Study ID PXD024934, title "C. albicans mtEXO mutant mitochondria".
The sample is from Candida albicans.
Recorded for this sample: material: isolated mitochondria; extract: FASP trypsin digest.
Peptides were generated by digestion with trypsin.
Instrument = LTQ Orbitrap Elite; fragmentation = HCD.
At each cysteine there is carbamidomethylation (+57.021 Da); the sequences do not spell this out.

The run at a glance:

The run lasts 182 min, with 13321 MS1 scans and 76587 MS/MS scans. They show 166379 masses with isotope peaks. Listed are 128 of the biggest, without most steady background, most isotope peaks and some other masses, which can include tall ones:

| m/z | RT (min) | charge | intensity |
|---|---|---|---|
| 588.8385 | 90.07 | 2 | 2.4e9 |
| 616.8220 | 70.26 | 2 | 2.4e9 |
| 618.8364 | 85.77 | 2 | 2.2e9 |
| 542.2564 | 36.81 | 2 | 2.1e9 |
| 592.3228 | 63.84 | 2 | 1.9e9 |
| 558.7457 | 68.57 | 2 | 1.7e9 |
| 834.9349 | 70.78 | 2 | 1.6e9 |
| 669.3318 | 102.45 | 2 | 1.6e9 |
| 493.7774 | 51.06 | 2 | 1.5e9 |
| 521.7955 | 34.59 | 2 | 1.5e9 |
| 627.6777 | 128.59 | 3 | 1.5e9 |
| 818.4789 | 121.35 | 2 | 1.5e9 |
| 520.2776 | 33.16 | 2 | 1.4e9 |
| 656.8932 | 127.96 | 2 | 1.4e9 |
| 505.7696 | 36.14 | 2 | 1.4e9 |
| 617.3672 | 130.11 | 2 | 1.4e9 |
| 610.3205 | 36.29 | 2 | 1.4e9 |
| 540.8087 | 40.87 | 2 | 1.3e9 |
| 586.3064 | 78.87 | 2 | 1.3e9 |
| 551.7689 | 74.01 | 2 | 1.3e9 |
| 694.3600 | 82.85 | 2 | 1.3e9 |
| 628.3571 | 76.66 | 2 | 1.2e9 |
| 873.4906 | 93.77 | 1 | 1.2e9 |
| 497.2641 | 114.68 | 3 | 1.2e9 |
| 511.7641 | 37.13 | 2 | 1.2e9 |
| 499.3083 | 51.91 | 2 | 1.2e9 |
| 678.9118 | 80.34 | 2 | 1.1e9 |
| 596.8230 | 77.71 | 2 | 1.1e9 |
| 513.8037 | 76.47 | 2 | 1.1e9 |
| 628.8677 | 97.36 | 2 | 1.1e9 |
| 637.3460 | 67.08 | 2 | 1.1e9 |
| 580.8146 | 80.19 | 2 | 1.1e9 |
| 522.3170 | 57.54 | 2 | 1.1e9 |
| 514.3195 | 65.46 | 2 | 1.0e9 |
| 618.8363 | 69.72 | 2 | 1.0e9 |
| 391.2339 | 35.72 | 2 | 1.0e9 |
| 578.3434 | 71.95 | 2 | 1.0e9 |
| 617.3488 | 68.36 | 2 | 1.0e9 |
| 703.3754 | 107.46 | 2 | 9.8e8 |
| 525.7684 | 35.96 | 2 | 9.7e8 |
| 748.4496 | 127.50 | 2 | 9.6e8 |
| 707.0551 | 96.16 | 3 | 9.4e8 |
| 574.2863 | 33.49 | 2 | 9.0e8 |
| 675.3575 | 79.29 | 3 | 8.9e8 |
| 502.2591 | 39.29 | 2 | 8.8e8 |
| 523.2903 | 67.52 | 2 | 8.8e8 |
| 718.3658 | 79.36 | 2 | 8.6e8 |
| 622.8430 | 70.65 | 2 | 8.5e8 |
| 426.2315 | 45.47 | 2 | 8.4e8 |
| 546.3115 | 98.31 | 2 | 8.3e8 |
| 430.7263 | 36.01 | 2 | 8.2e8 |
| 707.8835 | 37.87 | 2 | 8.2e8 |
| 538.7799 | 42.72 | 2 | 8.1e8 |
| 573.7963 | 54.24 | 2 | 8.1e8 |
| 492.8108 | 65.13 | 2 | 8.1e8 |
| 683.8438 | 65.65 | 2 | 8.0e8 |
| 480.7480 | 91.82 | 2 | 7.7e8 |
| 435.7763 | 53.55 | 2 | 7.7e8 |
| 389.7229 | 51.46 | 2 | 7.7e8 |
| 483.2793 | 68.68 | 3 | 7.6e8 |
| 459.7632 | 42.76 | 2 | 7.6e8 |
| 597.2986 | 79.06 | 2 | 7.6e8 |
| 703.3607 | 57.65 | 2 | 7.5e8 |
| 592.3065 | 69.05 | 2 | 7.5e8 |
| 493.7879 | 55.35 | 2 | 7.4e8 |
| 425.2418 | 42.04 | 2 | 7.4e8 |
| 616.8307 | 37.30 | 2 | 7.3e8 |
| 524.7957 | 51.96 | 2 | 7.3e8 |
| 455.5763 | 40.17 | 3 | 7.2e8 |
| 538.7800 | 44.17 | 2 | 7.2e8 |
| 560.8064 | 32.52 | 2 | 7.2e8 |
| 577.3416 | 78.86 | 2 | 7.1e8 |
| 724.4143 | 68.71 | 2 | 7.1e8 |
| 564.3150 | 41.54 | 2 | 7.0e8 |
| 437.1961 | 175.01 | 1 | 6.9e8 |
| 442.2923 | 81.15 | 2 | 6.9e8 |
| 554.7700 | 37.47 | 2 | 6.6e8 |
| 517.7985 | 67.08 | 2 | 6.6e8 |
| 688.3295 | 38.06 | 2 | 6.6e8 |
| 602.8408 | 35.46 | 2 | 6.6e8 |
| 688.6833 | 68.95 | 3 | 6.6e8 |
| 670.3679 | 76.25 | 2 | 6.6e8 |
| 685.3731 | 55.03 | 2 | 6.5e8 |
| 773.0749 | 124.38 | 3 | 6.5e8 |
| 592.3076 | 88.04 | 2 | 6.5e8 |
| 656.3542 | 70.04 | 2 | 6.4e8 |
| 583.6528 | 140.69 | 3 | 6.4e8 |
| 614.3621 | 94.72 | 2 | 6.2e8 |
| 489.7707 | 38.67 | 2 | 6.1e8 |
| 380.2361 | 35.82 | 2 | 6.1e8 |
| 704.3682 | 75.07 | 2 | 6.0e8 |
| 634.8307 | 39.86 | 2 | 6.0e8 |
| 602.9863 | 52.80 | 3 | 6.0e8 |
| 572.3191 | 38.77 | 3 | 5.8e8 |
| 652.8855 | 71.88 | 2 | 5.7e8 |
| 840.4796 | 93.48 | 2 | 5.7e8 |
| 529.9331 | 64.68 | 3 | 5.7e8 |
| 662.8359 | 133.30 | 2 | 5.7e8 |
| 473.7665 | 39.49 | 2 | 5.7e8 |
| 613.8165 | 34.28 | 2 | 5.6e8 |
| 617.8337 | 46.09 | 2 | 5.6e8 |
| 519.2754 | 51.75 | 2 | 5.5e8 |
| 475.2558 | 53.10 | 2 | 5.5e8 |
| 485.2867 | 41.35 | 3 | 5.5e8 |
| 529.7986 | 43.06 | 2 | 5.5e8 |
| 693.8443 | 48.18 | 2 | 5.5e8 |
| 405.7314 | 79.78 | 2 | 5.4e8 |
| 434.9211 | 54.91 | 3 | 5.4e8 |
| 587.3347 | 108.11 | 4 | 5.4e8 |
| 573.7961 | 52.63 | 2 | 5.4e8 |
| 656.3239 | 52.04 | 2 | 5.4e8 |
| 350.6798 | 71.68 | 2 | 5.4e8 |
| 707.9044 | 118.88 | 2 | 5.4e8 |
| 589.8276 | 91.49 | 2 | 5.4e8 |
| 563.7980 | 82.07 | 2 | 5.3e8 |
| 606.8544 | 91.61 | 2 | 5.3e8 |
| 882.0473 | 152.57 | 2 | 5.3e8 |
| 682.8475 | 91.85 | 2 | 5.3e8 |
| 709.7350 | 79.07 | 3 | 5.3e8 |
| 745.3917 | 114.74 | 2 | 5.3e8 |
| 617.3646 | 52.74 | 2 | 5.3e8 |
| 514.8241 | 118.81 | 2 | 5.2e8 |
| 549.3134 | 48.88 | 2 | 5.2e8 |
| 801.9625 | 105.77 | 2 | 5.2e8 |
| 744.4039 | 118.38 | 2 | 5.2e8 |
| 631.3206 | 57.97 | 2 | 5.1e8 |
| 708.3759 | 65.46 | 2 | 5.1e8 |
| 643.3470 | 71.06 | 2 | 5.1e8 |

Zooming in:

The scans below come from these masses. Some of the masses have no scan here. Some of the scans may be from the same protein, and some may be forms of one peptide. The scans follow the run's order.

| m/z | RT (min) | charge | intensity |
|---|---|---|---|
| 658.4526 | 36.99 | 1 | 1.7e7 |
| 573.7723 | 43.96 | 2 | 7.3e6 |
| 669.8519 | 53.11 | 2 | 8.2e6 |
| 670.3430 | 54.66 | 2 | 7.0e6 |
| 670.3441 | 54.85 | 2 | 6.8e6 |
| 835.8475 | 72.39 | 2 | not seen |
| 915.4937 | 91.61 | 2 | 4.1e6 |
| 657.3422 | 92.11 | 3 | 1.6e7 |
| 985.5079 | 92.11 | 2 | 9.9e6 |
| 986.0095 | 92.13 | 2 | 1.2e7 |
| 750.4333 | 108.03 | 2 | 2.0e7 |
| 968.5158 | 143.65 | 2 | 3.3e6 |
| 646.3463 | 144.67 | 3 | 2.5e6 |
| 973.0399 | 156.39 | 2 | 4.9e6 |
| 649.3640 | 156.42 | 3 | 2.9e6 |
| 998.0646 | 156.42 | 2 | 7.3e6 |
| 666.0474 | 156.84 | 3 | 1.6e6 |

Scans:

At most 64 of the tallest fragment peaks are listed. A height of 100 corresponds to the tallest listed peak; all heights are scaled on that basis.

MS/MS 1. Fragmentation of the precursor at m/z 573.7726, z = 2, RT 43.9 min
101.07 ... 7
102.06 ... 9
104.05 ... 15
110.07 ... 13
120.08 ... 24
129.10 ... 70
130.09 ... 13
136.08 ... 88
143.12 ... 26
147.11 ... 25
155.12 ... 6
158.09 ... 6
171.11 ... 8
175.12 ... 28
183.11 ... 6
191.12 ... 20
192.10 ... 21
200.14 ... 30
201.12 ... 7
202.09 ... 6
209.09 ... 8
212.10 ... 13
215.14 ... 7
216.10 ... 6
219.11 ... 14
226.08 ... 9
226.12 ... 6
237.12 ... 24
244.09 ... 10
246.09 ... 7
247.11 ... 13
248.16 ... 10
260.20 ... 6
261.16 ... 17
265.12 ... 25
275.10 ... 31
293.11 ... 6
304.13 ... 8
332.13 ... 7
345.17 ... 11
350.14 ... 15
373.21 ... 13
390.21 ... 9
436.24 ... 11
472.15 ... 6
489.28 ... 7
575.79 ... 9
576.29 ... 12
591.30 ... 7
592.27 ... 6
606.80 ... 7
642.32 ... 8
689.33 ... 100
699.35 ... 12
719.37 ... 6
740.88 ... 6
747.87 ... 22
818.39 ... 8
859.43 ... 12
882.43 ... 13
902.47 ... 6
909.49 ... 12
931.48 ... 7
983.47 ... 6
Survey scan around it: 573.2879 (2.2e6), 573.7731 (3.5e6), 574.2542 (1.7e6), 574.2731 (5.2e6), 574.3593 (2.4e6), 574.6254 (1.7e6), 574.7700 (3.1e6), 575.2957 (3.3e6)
Peak labels: 147.11 -> y1, 248.16 -> y2, 591.30 -> y5, 719.37 -> y6, 882.43 -> y7, 983.47 -> y8, 265.12 -> b2, 129.10 -> y1-H2O, 130.09 -> y1-NH3, 247.11 -> b2-H2O, 237.12 -> a2, 101.07 -> Imm-Q, 136.08 -> Imm-Y
Possible peptides:
#1 YTYQDDITK - 0.99

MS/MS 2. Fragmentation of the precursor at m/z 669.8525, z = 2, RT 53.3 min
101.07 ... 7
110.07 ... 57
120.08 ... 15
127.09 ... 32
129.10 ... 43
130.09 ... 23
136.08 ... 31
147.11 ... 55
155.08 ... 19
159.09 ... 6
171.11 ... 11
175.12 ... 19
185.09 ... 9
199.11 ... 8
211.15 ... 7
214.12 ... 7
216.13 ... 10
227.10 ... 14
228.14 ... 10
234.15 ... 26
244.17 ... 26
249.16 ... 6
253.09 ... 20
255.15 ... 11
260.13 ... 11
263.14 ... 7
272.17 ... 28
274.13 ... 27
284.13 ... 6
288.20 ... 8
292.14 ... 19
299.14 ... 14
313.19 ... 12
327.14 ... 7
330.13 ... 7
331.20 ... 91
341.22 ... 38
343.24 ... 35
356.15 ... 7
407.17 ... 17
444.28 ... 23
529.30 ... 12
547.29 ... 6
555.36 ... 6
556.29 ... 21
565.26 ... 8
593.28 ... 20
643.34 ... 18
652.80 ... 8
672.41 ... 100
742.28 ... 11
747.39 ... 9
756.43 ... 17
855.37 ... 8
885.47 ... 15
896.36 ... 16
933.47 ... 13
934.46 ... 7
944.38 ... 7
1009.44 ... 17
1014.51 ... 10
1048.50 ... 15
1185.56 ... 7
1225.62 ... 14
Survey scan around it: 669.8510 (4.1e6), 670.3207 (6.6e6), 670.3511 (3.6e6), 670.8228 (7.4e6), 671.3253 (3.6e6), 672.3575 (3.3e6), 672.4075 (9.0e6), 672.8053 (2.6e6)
Peak labels: 147.11 -> y1, 343.24 -> y3, 529.30 -> y5, 643.34 -> y6, 756.43 -> y7, 885.47 -> y8, 1014.51 -> y9, 556.29 -> y10++, 1225.62 -> y12, 171.11 -> b2, 228.14 -> b3, 129.10 -> y1-H2O, 130.09 -> y1-NH3, 284.13 -> int GPE, 356.15 -> int PEE
Possible peptides:
#1 IGGPEELNGEPVK - 0.99
Further peaks fit a co-eluting peptide: GPHDWSTDLPSK (2+, m/z 670.32): 155.08 -> b2, 234.15 -> y2, 292.14 -> b3, 331.20 -> y3, 407.17 -> b4, 444.28 -> y4, 747.39 -> y7, 896.36 -> b8, 933.47 -> y8, 1009.44 -> b9, 1048.50 -> y9, 1185.56 -> y10

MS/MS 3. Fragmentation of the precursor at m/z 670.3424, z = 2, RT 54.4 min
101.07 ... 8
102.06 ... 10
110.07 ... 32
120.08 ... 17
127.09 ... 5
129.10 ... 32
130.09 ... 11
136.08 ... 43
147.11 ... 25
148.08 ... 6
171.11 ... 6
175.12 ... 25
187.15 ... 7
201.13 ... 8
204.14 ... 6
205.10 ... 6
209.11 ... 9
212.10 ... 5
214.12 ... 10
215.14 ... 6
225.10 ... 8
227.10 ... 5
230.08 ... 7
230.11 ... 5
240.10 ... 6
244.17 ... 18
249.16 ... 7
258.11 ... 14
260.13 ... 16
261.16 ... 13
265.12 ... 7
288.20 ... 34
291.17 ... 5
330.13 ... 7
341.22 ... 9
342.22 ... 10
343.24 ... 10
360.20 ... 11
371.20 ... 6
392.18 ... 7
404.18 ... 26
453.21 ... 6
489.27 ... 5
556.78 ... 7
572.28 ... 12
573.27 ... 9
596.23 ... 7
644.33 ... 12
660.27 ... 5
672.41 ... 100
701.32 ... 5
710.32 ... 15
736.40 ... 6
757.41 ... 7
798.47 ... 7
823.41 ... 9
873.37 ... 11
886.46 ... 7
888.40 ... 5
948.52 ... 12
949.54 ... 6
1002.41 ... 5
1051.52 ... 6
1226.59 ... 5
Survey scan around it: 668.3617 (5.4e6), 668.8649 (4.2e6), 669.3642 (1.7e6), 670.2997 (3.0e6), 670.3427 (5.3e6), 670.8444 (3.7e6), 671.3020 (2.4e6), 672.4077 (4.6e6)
Against scan 2, the neutral mass is about 0.98 Da heavier. Shared peaks include that scan's b2, y1 and y3. Shifted by that mass, divided by the ion's charge: scan 2's y6 to 644.33, y7 to 757.41, y8 to 886.46, y10++ to 556.78, y12 to 1226.59.
Peak labels: 147.11 -> y1, 343.24 -> y3, 644.33 -> y6, 757.41 -> y7, 886.46 -> y8, 556.78 -> y10++, 1226.59 -> y12, 171.11 -> b2, 129.10 -> y1-H2O, 130.09 -> y1-NH3, 102.06 -> Imm-E
Possible peptides:
#1 IGGPEELN(+0.98)GEPVK - 0.85

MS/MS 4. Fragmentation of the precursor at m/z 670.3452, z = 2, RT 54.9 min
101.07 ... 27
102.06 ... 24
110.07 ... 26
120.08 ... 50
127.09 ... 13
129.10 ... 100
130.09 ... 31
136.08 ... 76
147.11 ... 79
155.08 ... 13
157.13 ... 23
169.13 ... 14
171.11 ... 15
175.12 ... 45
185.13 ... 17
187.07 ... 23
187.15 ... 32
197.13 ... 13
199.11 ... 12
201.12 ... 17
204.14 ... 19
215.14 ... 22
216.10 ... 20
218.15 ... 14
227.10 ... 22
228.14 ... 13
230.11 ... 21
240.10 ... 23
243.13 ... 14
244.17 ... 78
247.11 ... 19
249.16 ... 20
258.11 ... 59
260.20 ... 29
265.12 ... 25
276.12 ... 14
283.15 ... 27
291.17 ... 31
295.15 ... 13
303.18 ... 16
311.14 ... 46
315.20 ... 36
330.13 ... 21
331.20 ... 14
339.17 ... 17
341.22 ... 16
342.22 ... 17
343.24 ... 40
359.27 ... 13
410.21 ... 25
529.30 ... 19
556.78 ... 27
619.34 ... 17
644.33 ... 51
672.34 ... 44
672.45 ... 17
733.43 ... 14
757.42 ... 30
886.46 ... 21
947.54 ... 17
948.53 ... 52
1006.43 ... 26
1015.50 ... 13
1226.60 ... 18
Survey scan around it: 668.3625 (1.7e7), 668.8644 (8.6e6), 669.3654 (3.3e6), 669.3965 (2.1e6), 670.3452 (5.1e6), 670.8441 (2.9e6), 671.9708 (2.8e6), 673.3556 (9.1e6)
The same precursor as scan 3. The peaks in common include that scan's b2, y1, y3, y6, y7, y8, y10++ and y12.
Peak labels: 147.11 -> y1, 343.24 -> y3, 529.30 -> y5, 644.33 -> y6, 757.42 -> y7, 886.46 -> y8, 1015.50 -> y9, 556.78 -> y10++, 1226.60 -> y12, 171.11 -> b2, 228.14 -> b3, 129.10 -> y1-H2O, 130.09 -> y1-NH3, 102.06 -> Imm-E
Possible peptides:
#1 IGGPEELN(+0.98)GEPVK - 0.99

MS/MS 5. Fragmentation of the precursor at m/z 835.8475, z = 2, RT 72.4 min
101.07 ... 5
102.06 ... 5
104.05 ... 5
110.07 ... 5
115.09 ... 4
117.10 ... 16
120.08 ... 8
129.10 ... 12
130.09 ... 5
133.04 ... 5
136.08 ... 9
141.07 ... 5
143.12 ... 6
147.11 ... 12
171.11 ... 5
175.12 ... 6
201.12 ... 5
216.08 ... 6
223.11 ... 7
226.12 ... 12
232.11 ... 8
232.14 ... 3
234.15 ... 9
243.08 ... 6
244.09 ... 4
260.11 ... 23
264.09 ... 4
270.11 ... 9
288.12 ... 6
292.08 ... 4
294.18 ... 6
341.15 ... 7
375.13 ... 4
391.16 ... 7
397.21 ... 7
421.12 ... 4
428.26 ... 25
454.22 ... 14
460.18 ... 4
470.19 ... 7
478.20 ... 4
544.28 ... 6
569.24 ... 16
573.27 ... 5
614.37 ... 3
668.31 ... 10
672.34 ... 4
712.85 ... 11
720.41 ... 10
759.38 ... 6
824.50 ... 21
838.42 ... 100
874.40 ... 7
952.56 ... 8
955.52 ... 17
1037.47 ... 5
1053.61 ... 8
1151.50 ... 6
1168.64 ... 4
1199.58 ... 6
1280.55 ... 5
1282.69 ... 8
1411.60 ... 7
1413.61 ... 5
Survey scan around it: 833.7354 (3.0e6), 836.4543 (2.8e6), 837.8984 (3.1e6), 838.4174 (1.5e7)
Peak labels: 147.11 -> y1, 234.15 -> y2, 397.21 -> y3, 544.28 -> y4, 672.34 -> y5, 759.38 -> y6, 874.40 -> y7, 1037.47 -> y8, 1151.50 -> y9, 1280.55 -> y10, 1411.60 -> y11, 260.11 -> b2, 129.10 -> y1-H2O, 130.09 -> y1-NH3, 232.11 -> a2, 375.13 -> int MEN, 421.12 -> int CME, 478.20 -> int DSQF, 101.07 -> Imm-Q, 102.06 -> Imm-E, 104.05 -> Imm-M, 120.08 -> Imm-F, 133.04 -> Imm-C(cam), 136.08 -> Imm-Y
Possible peptides:
#1 VCMENYDSQFYSK - 0.99
Further peaks fit a co-eluting peptide: GTEVNDTGAPISVPVGR (2+, m/z 834.94): 175.12 -> y1, 232.14 -> y2, 288.12 -> b3, 428.26 -> y4, 614.37 -> y6, 824.50 -> y8, 952.56 -> y10, 1053.61 -> y11, 1168.64 -> y12, 1282.69 -> y13

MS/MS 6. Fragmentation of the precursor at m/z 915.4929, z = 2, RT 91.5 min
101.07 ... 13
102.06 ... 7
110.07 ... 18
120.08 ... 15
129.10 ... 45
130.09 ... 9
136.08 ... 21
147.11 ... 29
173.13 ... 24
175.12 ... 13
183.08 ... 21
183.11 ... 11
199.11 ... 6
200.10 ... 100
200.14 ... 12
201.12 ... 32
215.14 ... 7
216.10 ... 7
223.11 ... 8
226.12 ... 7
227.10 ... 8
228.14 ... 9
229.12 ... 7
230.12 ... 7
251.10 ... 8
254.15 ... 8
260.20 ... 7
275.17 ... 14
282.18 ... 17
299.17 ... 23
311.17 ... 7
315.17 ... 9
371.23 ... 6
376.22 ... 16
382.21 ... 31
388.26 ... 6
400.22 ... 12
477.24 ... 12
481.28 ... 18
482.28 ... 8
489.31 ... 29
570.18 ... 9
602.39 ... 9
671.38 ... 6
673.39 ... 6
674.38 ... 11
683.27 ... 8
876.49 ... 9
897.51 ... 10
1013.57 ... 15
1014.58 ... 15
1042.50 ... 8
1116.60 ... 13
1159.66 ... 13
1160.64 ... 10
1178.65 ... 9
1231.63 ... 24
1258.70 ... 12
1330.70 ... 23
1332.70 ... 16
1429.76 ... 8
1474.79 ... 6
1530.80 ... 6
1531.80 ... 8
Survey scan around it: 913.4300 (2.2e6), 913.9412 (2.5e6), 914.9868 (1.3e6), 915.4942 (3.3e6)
Peak labels: 147.11 -> y1, 275.17 -> y2, 376.22 -> y3, 489.31 -> y4, 602.39 -> y5, 1116.60 -> y10, 1231.63 -> y11, 1330.70 -> y12, 1429.76 -> y13, 1530.80 -> y14, 200.10 -> b2, 299.17 -> b3, 400.22 -> b4, 129.10 -> y1-H2O, 130.09 -> y1-NH3, 183.08 -> b2-NH3, 382.21 -> b4-H2O, 481.28 -> b5-H2O, 173.13 -> int VT-CO, 183.11 -> int VT-H2O, 200.14 -> int QV-CO, 201.12 -> int VT, 215.14 -> int LT, 228.14 -> int QV, 230.12 -> int TQ, 101.07 -> Imm-Q, 1531.80 -> y14 13C
Possible peptides:
#1 AQVTVVDGDDNLILTQK as its M+1 isotope - 0.99

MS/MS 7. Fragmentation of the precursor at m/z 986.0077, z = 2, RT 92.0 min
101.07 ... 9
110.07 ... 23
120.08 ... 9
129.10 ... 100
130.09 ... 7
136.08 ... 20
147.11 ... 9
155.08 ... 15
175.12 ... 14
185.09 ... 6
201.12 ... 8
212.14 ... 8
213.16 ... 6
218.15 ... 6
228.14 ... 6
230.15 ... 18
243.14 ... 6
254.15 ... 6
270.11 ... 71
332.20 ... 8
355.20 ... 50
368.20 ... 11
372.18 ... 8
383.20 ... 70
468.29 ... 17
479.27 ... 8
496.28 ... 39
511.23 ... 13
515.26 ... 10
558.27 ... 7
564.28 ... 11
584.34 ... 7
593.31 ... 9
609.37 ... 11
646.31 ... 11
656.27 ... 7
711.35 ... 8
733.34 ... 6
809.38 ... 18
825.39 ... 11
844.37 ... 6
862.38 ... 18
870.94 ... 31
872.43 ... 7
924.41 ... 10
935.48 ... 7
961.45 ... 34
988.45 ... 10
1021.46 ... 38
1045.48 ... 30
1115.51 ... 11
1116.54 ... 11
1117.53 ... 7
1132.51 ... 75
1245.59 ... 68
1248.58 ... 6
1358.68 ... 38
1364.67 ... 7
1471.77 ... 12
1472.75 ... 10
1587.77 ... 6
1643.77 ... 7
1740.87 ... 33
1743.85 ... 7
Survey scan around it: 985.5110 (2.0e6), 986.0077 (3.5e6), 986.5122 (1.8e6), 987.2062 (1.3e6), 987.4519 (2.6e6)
Peak labels: 175.12 -> y1, 564.28 -> y6, 711.35 -> y7, 825.39 -> y8, 988.45 -> y9, 1045.48 -> y10, 1132.51 -> y11, 1245.59 -> y12, 1358.68 -> y13, 1471.77 -> y14, 1740.87 -> y17, 870.94 -> y17++, 230.15 -> b2, 212.14 -> b2-H2O, 270.11 -> int PGD, 383.20 -> int PGDI, 496.28 -> int PGDII, 609.37 -> int PGDIII, 120.08 -> Imm-F, 136.08 -> Imm-Y
Possible peptides:
#1 TKPGDIIISGYNFGTGSSR as its M+1 isotope - 0.98

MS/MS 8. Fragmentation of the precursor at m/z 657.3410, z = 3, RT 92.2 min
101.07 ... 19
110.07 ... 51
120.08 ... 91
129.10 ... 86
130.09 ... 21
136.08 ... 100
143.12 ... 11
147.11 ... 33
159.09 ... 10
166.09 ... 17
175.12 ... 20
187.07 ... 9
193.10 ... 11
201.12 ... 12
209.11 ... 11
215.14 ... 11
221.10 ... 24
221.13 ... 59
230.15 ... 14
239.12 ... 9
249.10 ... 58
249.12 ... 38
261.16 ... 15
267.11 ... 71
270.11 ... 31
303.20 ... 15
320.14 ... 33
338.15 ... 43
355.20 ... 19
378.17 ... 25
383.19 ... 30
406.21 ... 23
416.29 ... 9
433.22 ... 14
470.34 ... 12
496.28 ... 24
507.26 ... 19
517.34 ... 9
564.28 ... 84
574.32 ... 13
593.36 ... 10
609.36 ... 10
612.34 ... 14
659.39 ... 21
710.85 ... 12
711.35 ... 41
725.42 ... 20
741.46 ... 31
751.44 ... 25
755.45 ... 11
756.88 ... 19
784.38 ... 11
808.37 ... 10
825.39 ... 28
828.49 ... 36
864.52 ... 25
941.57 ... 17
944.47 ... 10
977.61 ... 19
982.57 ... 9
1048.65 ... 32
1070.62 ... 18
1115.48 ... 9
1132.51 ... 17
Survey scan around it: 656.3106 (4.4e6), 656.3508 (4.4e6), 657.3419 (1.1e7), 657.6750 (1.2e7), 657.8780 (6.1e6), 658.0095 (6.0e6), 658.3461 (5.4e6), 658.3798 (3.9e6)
Peak labels: 175.12 -> y1, 406.21 -> y4, 507.26 -> y5, 564.28 -> y6, 711.35 -> y7, 825.39 -> y8, 1132.51 -> y11, 230.15 -> b2, 612.34 -> b6, 725.42 -> b7, 982.57 -> b10, 808.37 -> y8-NH3, 1115.48 -> y11-NH3, 270.11 -> int PGD, 383.19 -> int PGDI, 496.28 -> int PGDII, 609.36 -> int PGDIII, 120.08 -> Imm-F, 136.08 -> Imm-Y
Possible peptides:
#1 TKPGDIIISGYNFGTGSSR - 0.99
Further peaks fit a co-eluting peptide: EHALLAYTLGVK (2+, m/z 657.88): 147.11 -> y1, 267.11 -> b2, 303.20 -> y3, 338.15 -> b3, 416.29 -> y4, 517.34 -> y5, 751.44 -> y7, 864.52 -> y8, 977.61 -> y9, 1048.65 -> y10

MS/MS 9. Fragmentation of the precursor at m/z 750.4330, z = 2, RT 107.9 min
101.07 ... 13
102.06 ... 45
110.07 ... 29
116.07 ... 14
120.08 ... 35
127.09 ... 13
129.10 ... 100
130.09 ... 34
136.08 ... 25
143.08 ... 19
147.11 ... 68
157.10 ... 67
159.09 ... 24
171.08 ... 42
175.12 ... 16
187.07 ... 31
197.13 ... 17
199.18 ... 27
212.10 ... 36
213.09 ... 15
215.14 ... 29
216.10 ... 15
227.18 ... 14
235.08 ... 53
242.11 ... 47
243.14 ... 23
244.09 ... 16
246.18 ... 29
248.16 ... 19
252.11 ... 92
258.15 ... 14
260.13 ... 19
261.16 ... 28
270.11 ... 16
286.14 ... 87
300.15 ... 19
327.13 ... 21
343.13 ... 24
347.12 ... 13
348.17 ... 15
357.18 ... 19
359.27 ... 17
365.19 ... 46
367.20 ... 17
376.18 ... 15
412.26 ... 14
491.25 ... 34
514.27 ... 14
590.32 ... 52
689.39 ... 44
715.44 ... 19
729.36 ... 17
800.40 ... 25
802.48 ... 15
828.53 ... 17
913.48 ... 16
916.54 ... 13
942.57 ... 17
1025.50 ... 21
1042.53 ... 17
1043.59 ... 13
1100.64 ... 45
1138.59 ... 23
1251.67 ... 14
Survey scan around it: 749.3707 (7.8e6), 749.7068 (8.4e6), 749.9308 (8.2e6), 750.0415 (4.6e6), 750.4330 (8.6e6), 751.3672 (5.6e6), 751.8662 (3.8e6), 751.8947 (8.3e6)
Peak labels: 147.11 -> y1, 246.18 -> y2, 359.27 -> y3, 715.44 -> y6, 828.53 -> y7, 942.57 -> y8, 1100.64 -> y10, 157.10 -> b2, 286.14 -> b3, 130.09 -> y1-NH3, 129.10 -> a2, 258.15 -> a3, 300.15 -> int GEL, 357.18 -> int LQD, 101.07 -> Imm-Q, 102.06 -> Imm-E
Possible peptides:
#1 VGELGTNLQDIIVK as its M+1 isotope - 0.99

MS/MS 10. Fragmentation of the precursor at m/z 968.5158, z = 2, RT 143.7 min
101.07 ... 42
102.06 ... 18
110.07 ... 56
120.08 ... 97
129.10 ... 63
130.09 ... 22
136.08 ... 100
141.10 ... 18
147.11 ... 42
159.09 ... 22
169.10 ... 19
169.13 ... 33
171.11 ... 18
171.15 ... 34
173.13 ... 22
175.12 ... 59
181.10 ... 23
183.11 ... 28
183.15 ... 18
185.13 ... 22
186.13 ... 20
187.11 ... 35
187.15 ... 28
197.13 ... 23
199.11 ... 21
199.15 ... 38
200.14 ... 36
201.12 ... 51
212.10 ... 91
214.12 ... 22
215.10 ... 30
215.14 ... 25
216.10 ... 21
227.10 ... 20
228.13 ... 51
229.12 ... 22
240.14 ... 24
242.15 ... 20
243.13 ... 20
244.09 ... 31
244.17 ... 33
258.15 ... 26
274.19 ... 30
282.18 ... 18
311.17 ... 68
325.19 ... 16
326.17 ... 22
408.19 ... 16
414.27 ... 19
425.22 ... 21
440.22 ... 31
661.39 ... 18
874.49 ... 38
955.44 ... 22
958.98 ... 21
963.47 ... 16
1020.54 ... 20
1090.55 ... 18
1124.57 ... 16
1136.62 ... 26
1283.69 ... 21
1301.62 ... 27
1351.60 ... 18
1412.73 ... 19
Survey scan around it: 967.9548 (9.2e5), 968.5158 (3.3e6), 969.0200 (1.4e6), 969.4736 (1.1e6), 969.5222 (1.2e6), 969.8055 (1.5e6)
Peak labels: 147.11 -> y1, 661.39 -> y6, 874.49 -> y9, 1136.62 -> y11, 1283.69 -> y12, 1412.73 -> y13, 214.12 -> b2, 311.17 -> b3, 425.22 -> b4, 963.47 -> b8, 129.10 -> y1-H2O, 130.09 -> y1-NH3, 258.15 -> y2-NH3, 408.19 -> b4-NH3, 186.13 -> a2, 242.15 -> int VAA, 440.22 -> int PNVE, 101.07 -> Imm-Q, 102.06 -> Imm-E, 120.08 -> Imm-F, 136.08 -> Imm-Y
Possible peptides:
#1 VNPNVEFYVAAASSLVQK - 0.99

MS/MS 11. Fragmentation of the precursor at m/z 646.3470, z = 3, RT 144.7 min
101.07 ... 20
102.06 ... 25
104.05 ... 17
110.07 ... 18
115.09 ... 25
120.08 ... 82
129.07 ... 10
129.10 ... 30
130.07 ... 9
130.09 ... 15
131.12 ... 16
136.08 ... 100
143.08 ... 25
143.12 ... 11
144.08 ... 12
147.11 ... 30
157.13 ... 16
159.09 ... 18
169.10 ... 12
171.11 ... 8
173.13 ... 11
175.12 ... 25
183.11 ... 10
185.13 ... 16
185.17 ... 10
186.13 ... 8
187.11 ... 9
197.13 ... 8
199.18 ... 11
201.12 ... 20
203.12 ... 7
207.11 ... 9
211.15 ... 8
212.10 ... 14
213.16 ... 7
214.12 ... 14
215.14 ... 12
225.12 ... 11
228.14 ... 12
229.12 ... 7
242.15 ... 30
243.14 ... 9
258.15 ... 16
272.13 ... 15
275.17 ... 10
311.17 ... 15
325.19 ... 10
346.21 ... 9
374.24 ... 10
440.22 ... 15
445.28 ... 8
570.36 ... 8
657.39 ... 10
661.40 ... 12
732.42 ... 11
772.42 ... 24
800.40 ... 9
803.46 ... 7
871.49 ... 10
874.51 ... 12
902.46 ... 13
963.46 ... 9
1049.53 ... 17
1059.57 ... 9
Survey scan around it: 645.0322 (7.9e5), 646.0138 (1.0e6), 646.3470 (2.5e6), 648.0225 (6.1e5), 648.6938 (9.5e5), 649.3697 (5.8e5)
Peak labels: 147.11 -> y1, 275.17 -> y2, 374.24 -> y3, 732.42 -> y7, 803.46 -> y8, 874.51 -> y9, 214.12 -> b2, 311.17 -> b3, 800.40 -> b7, 963.46 -> b8, 129.10 -> y1-H2O, 130.09 -> y1-NH3, 258.15 -> y2-NH3, 186.13 -> a2, 242.15 -> int VAA, 440.22 -> int PNVE, 101.07 -> Imm-Q, 102.06 -> Imm-E, 120.08 -> Imm-F, 136.08 -> Imm-Y
Possible peptides:
#1 VNPNVEFYVAAASSLVQK as its M+1 isotope - 0.99

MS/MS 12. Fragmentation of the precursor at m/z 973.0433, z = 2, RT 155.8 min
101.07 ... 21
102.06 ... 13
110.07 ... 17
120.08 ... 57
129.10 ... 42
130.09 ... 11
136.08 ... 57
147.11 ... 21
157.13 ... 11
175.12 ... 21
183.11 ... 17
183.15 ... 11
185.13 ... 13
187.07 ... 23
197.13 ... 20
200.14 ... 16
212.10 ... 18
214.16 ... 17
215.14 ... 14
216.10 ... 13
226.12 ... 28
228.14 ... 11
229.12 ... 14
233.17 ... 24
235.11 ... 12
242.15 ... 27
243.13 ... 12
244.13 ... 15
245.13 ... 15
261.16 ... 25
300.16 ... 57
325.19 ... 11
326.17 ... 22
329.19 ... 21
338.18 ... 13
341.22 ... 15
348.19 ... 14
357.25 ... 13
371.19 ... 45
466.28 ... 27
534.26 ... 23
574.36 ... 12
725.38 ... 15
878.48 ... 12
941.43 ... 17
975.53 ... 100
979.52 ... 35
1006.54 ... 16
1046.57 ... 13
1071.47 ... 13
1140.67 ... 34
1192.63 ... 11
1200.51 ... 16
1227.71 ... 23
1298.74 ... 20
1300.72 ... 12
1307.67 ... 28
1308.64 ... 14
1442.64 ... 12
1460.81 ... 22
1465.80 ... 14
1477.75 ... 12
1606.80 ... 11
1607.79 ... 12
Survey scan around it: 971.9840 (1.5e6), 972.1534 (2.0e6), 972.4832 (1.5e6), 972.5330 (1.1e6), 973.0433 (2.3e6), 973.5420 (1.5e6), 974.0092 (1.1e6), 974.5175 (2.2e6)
Peak labels: 147.11 -> y1, 574.36 -> y6, 1140.67 -> y12, 1227.71 -> y13, 1298.74 -> y14, 187.07 -> b2, 300.16 -> b3, 371.19 -> b4, 534.26 -> b5, 129.10 -> y1-H2O, 130.09 -> y1-NH3, 242.15 -> int VAA, 326.17 -> int PEV, 341.22 -> int VVAA, 348.19 -> int LAY, 102.06 -> Imm-E, 136.08 -> Imm-Y
Possible peptides:
#1 DALAYLASPEVVAASAVLGK - 0.90

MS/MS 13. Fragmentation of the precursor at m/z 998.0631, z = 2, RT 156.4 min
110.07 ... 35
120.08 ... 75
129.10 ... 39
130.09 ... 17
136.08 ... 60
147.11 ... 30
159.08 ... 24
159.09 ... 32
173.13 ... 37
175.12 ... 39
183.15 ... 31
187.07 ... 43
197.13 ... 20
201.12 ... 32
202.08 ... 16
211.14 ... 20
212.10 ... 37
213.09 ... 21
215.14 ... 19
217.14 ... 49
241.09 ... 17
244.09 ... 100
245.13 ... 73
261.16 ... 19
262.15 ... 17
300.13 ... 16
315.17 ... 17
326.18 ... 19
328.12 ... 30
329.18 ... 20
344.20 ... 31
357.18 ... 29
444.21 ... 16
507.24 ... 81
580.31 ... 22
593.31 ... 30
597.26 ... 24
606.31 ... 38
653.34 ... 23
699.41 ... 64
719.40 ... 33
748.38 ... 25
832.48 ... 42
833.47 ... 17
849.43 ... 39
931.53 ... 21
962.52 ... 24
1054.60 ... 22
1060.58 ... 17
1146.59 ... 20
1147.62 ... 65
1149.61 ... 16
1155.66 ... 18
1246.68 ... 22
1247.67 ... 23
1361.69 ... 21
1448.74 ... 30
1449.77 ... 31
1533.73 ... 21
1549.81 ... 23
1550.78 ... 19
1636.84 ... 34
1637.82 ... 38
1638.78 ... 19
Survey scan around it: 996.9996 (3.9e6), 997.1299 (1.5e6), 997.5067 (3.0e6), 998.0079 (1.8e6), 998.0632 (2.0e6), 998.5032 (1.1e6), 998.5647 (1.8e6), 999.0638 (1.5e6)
Peak labels: 147.11 -> y1, 261.16 -> y2, 699.41 -> y6, 1155.66 -> y10, 202.08 -> b2, 315.17 -> b3, 1054.60 -> b10, 129.10 -> y1-H2O, 130.09 -> y1-NH3, 832.48 -> y15-NH3++, 597.26 -> b6-NH3
Possible peptides:
#1 NSINNALLTLEIPDLINK - 0.90
Further peaks fit a co-eluting peptide: DAGLSTSDVSEVILVGGMSR (2+, m/z 997.00): 175.12 -> y1, 187.07 -> b2, 244.09 -> b3, 262.15 -> y2, 357.18 -> b4, 444.21 -> b5, 507.24 -> y5, 606.31 -> y6, 719.40 -> y7, 1147.62 -> y11, 1246.68 -> y12, 1448.74 -> y14, 1636.84 -> y16

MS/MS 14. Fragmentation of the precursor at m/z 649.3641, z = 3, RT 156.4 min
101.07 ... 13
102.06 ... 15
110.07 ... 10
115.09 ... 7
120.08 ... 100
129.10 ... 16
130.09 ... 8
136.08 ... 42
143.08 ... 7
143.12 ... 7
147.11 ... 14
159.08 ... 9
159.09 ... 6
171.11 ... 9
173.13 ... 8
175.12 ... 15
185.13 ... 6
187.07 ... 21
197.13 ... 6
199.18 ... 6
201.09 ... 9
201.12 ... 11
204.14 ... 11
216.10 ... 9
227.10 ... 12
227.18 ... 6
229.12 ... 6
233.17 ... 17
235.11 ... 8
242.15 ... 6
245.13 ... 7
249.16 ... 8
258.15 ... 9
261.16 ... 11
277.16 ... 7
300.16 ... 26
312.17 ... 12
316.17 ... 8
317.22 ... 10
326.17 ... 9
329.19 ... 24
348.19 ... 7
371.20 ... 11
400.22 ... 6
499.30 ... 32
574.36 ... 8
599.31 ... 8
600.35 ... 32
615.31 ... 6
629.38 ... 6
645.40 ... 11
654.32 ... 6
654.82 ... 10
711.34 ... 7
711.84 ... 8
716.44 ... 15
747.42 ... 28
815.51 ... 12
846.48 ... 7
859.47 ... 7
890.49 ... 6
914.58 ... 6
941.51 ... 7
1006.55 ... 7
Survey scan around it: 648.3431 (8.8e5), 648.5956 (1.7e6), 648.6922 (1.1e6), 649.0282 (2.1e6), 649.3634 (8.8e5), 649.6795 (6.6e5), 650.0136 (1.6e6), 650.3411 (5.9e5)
Peak labels: 147.11 -> y1, 204.14 -> y2, 317.22 -> y3, 574.36 -> y6, 645.40 -> y7, 716.44 -> y8, 815.51 -> y9, 914.58 -> y10, 187.07 -> b2, 300.16 -> b3, 371.20 -> b4, 129.10 -> y1-H2O, 130.09 -> y1-NH3, 159.08 -> a2, 242.15 -> int VAA, 258.15 -> int SAV, 326.17 -> int PEV, 348.19 -> int LAY, 102.06 -> Imm-E, 136.08 -> Imm-Y
Possible peptides:
#1 DALAYLASPEVVAASAVLGK as its M+1 isotope - 0.99

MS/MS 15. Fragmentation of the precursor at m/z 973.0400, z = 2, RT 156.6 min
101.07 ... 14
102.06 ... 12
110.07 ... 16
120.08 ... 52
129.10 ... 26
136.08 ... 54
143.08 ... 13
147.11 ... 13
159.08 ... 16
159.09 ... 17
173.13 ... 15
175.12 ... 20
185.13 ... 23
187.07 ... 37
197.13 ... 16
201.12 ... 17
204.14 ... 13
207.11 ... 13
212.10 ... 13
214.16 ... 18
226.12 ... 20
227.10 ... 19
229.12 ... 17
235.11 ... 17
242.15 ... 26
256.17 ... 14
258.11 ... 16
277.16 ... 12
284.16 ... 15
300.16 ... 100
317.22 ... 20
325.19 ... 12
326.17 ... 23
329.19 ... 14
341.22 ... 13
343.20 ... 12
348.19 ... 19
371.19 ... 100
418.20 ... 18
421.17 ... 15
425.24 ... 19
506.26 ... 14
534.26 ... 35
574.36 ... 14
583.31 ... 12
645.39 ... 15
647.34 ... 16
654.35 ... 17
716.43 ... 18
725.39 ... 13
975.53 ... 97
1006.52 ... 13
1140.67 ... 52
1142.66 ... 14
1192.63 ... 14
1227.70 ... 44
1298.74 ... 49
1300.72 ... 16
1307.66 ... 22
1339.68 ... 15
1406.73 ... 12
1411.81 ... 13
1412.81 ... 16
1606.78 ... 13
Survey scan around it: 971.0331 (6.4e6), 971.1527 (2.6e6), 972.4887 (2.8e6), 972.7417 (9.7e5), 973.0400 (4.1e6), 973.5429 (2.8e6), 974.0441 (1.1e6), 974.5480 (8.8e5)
Same precursor as scan 12. Shared peaks include scan 12's b3, b4, b5, y1, y6, y12, y13 and y14.
Peak labels: 147.11 -> y1, 204.14 -> y2, 317.22 -> y3, 574.36 -> y6, 645.39 -> y7, 716.43 -> y8, 1140.67 -> y12, 1227.70 -> y13, 1298.74 -> y14, 1411.81 -> y15, 187.07 -> b2, 300.16 -> b3, 371.19 -> b4, 534.26 -> b5, 647.34 -> b6, 129.10 -> y1-H2O, 159.08 -> a2, 343.20 -> a4, 506.26 -> a5, 143.08 -> int AA, 185.13 -> int AL, 201.12 -> int EV-CO, 207.11 -> int AY-CO, 227.10 -> int PE, 229.12 -> int EV, 235.11 -> int AY, 242.15 -> int VAA, 256.17 -> int ALA, 277.16 -> int YL, 326.17 -> int PEV, 341.22 -> int VVAA, 348.19 -> int LAY, 425.24 -> int PEVV, 102.06 -> Imm-E, 136.08 -> Imm-Y, 1412.81 -> y15 13C
Possible peptides:
#1 DALAYLASPEVVAASAVLGK - 0.99

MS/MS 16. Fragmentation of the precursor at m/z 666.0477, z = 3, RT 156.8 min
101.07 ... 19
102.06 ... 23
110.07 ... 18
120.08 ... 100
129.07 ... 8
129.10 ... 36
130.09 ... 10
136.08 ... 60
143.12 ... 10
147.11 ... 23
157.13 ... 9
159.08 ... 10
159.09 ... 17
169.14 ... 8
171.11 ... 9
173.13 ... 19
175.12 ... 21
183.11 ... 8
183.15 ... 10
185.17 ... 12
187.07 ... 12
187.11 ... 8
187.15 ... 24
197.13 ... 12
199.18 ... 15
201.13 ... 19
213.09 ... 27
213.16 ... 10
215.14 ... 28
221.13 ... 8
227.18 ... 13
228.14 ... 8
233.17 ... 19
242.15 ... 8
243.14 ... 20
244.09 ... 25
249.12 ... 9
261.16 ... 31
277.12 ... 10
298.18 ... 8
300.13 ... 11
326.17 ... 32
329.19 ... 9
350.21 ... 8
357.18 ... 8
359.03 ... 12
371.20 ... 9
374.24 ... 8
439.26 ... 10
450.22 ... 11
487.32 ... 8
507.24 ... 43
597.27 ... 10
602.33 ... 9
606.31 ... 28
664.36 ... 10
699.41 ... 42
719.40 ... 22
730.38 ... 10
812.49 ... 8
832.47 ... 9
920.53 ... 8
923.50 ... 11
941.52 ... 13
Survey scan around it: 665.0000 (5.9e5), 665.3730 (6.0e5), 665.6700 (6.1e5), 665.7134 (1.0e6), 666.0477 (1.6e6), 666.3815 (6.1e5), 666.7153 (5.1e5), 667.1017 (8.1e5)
Peak labels: 147.11 -> y1, 261.16 -> y2, 374.24 -> y3, 487.32 -> y4, 699.41 -> y6, 350.21 -> y6++, 812.49 -> y7, 941.52 -> b9, 129.10 -> y1-H2O, 130.09 -> y1-NH3, 832.47 -> y15-NH3++, 597.27 -> b6-NH3, 923.50 -> b9-H2O, 102.06 -> Imm-E
Possible peptides:
#1 NSINNALLTLEIPDLINK as its M+1 isotope - 0.90

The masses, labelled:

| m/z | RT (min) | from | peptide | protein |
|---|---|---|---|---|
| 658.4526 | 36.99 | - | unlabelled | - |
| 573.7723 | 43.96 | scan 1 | YTYQDDITK | LYS4 |
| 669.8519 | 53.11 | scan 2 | IGGPEELNGEPVK | LYS4 |
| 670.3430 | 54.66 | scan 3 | IGGPEELN(+0.98)GEPVK | LYS4 |
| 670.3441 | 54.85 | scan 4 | IGGPEELN(+0.98)GEPVK | LYS4 |
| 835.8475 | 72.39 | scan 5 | VCMENYDSQFYSK | LYS4 |
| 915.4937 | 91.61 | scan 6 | AQVTVVDGDDNLILTQK as its M+1 isotope | LYS4 |
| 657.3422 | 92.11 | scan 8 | TKPGDIIISGYNFGTGSSR | LYS4 |
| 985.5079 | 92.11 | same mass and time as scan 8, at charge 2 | TKPGDIIISGYNFGTGSSR | LYS4 |
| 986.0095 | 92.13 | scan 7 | TKPGDIIISGYNFGTGSSR as its M+1 isotope | LYS4 |
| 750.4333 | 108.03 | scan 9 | VGELGTNLQDIIVK as its M+1 isotope | LYS4 |
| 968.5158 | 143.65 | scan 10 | VNPNVEFYVAAASSLVQK | LYS4 |
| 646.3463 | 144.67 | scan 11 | VNPNVEFYVAAASSLVQK as its M+1 isotope | LYS4 |
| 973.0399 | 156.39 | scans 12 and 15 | DALAYLASPEVVAASAVLGK | LYS4 |
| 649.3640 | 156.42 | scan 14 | DALAYLASPEVVAASAVLGK as its M+1 isotope | LYS4 |
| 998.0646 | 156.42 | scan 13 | NSINNALLTLEIPDLINK | LYS4 |
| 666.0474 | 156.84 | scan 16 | NSINNALLTLEIPDLINK as its M+1 isotope | LYS4 |

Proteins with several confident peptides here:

- Scans 1, 2, 3, 4, 5, 6, 7, 8, 9, 10, 11, 12, 13, 14, 15 and 16: 9 peptides of Homoaconitase, mitochondrial (LYS4, Q5A644). These scans cover residues 357-374, 430-462, 524-532, 538-569, 596-613 and 639-669 of its 684 residues.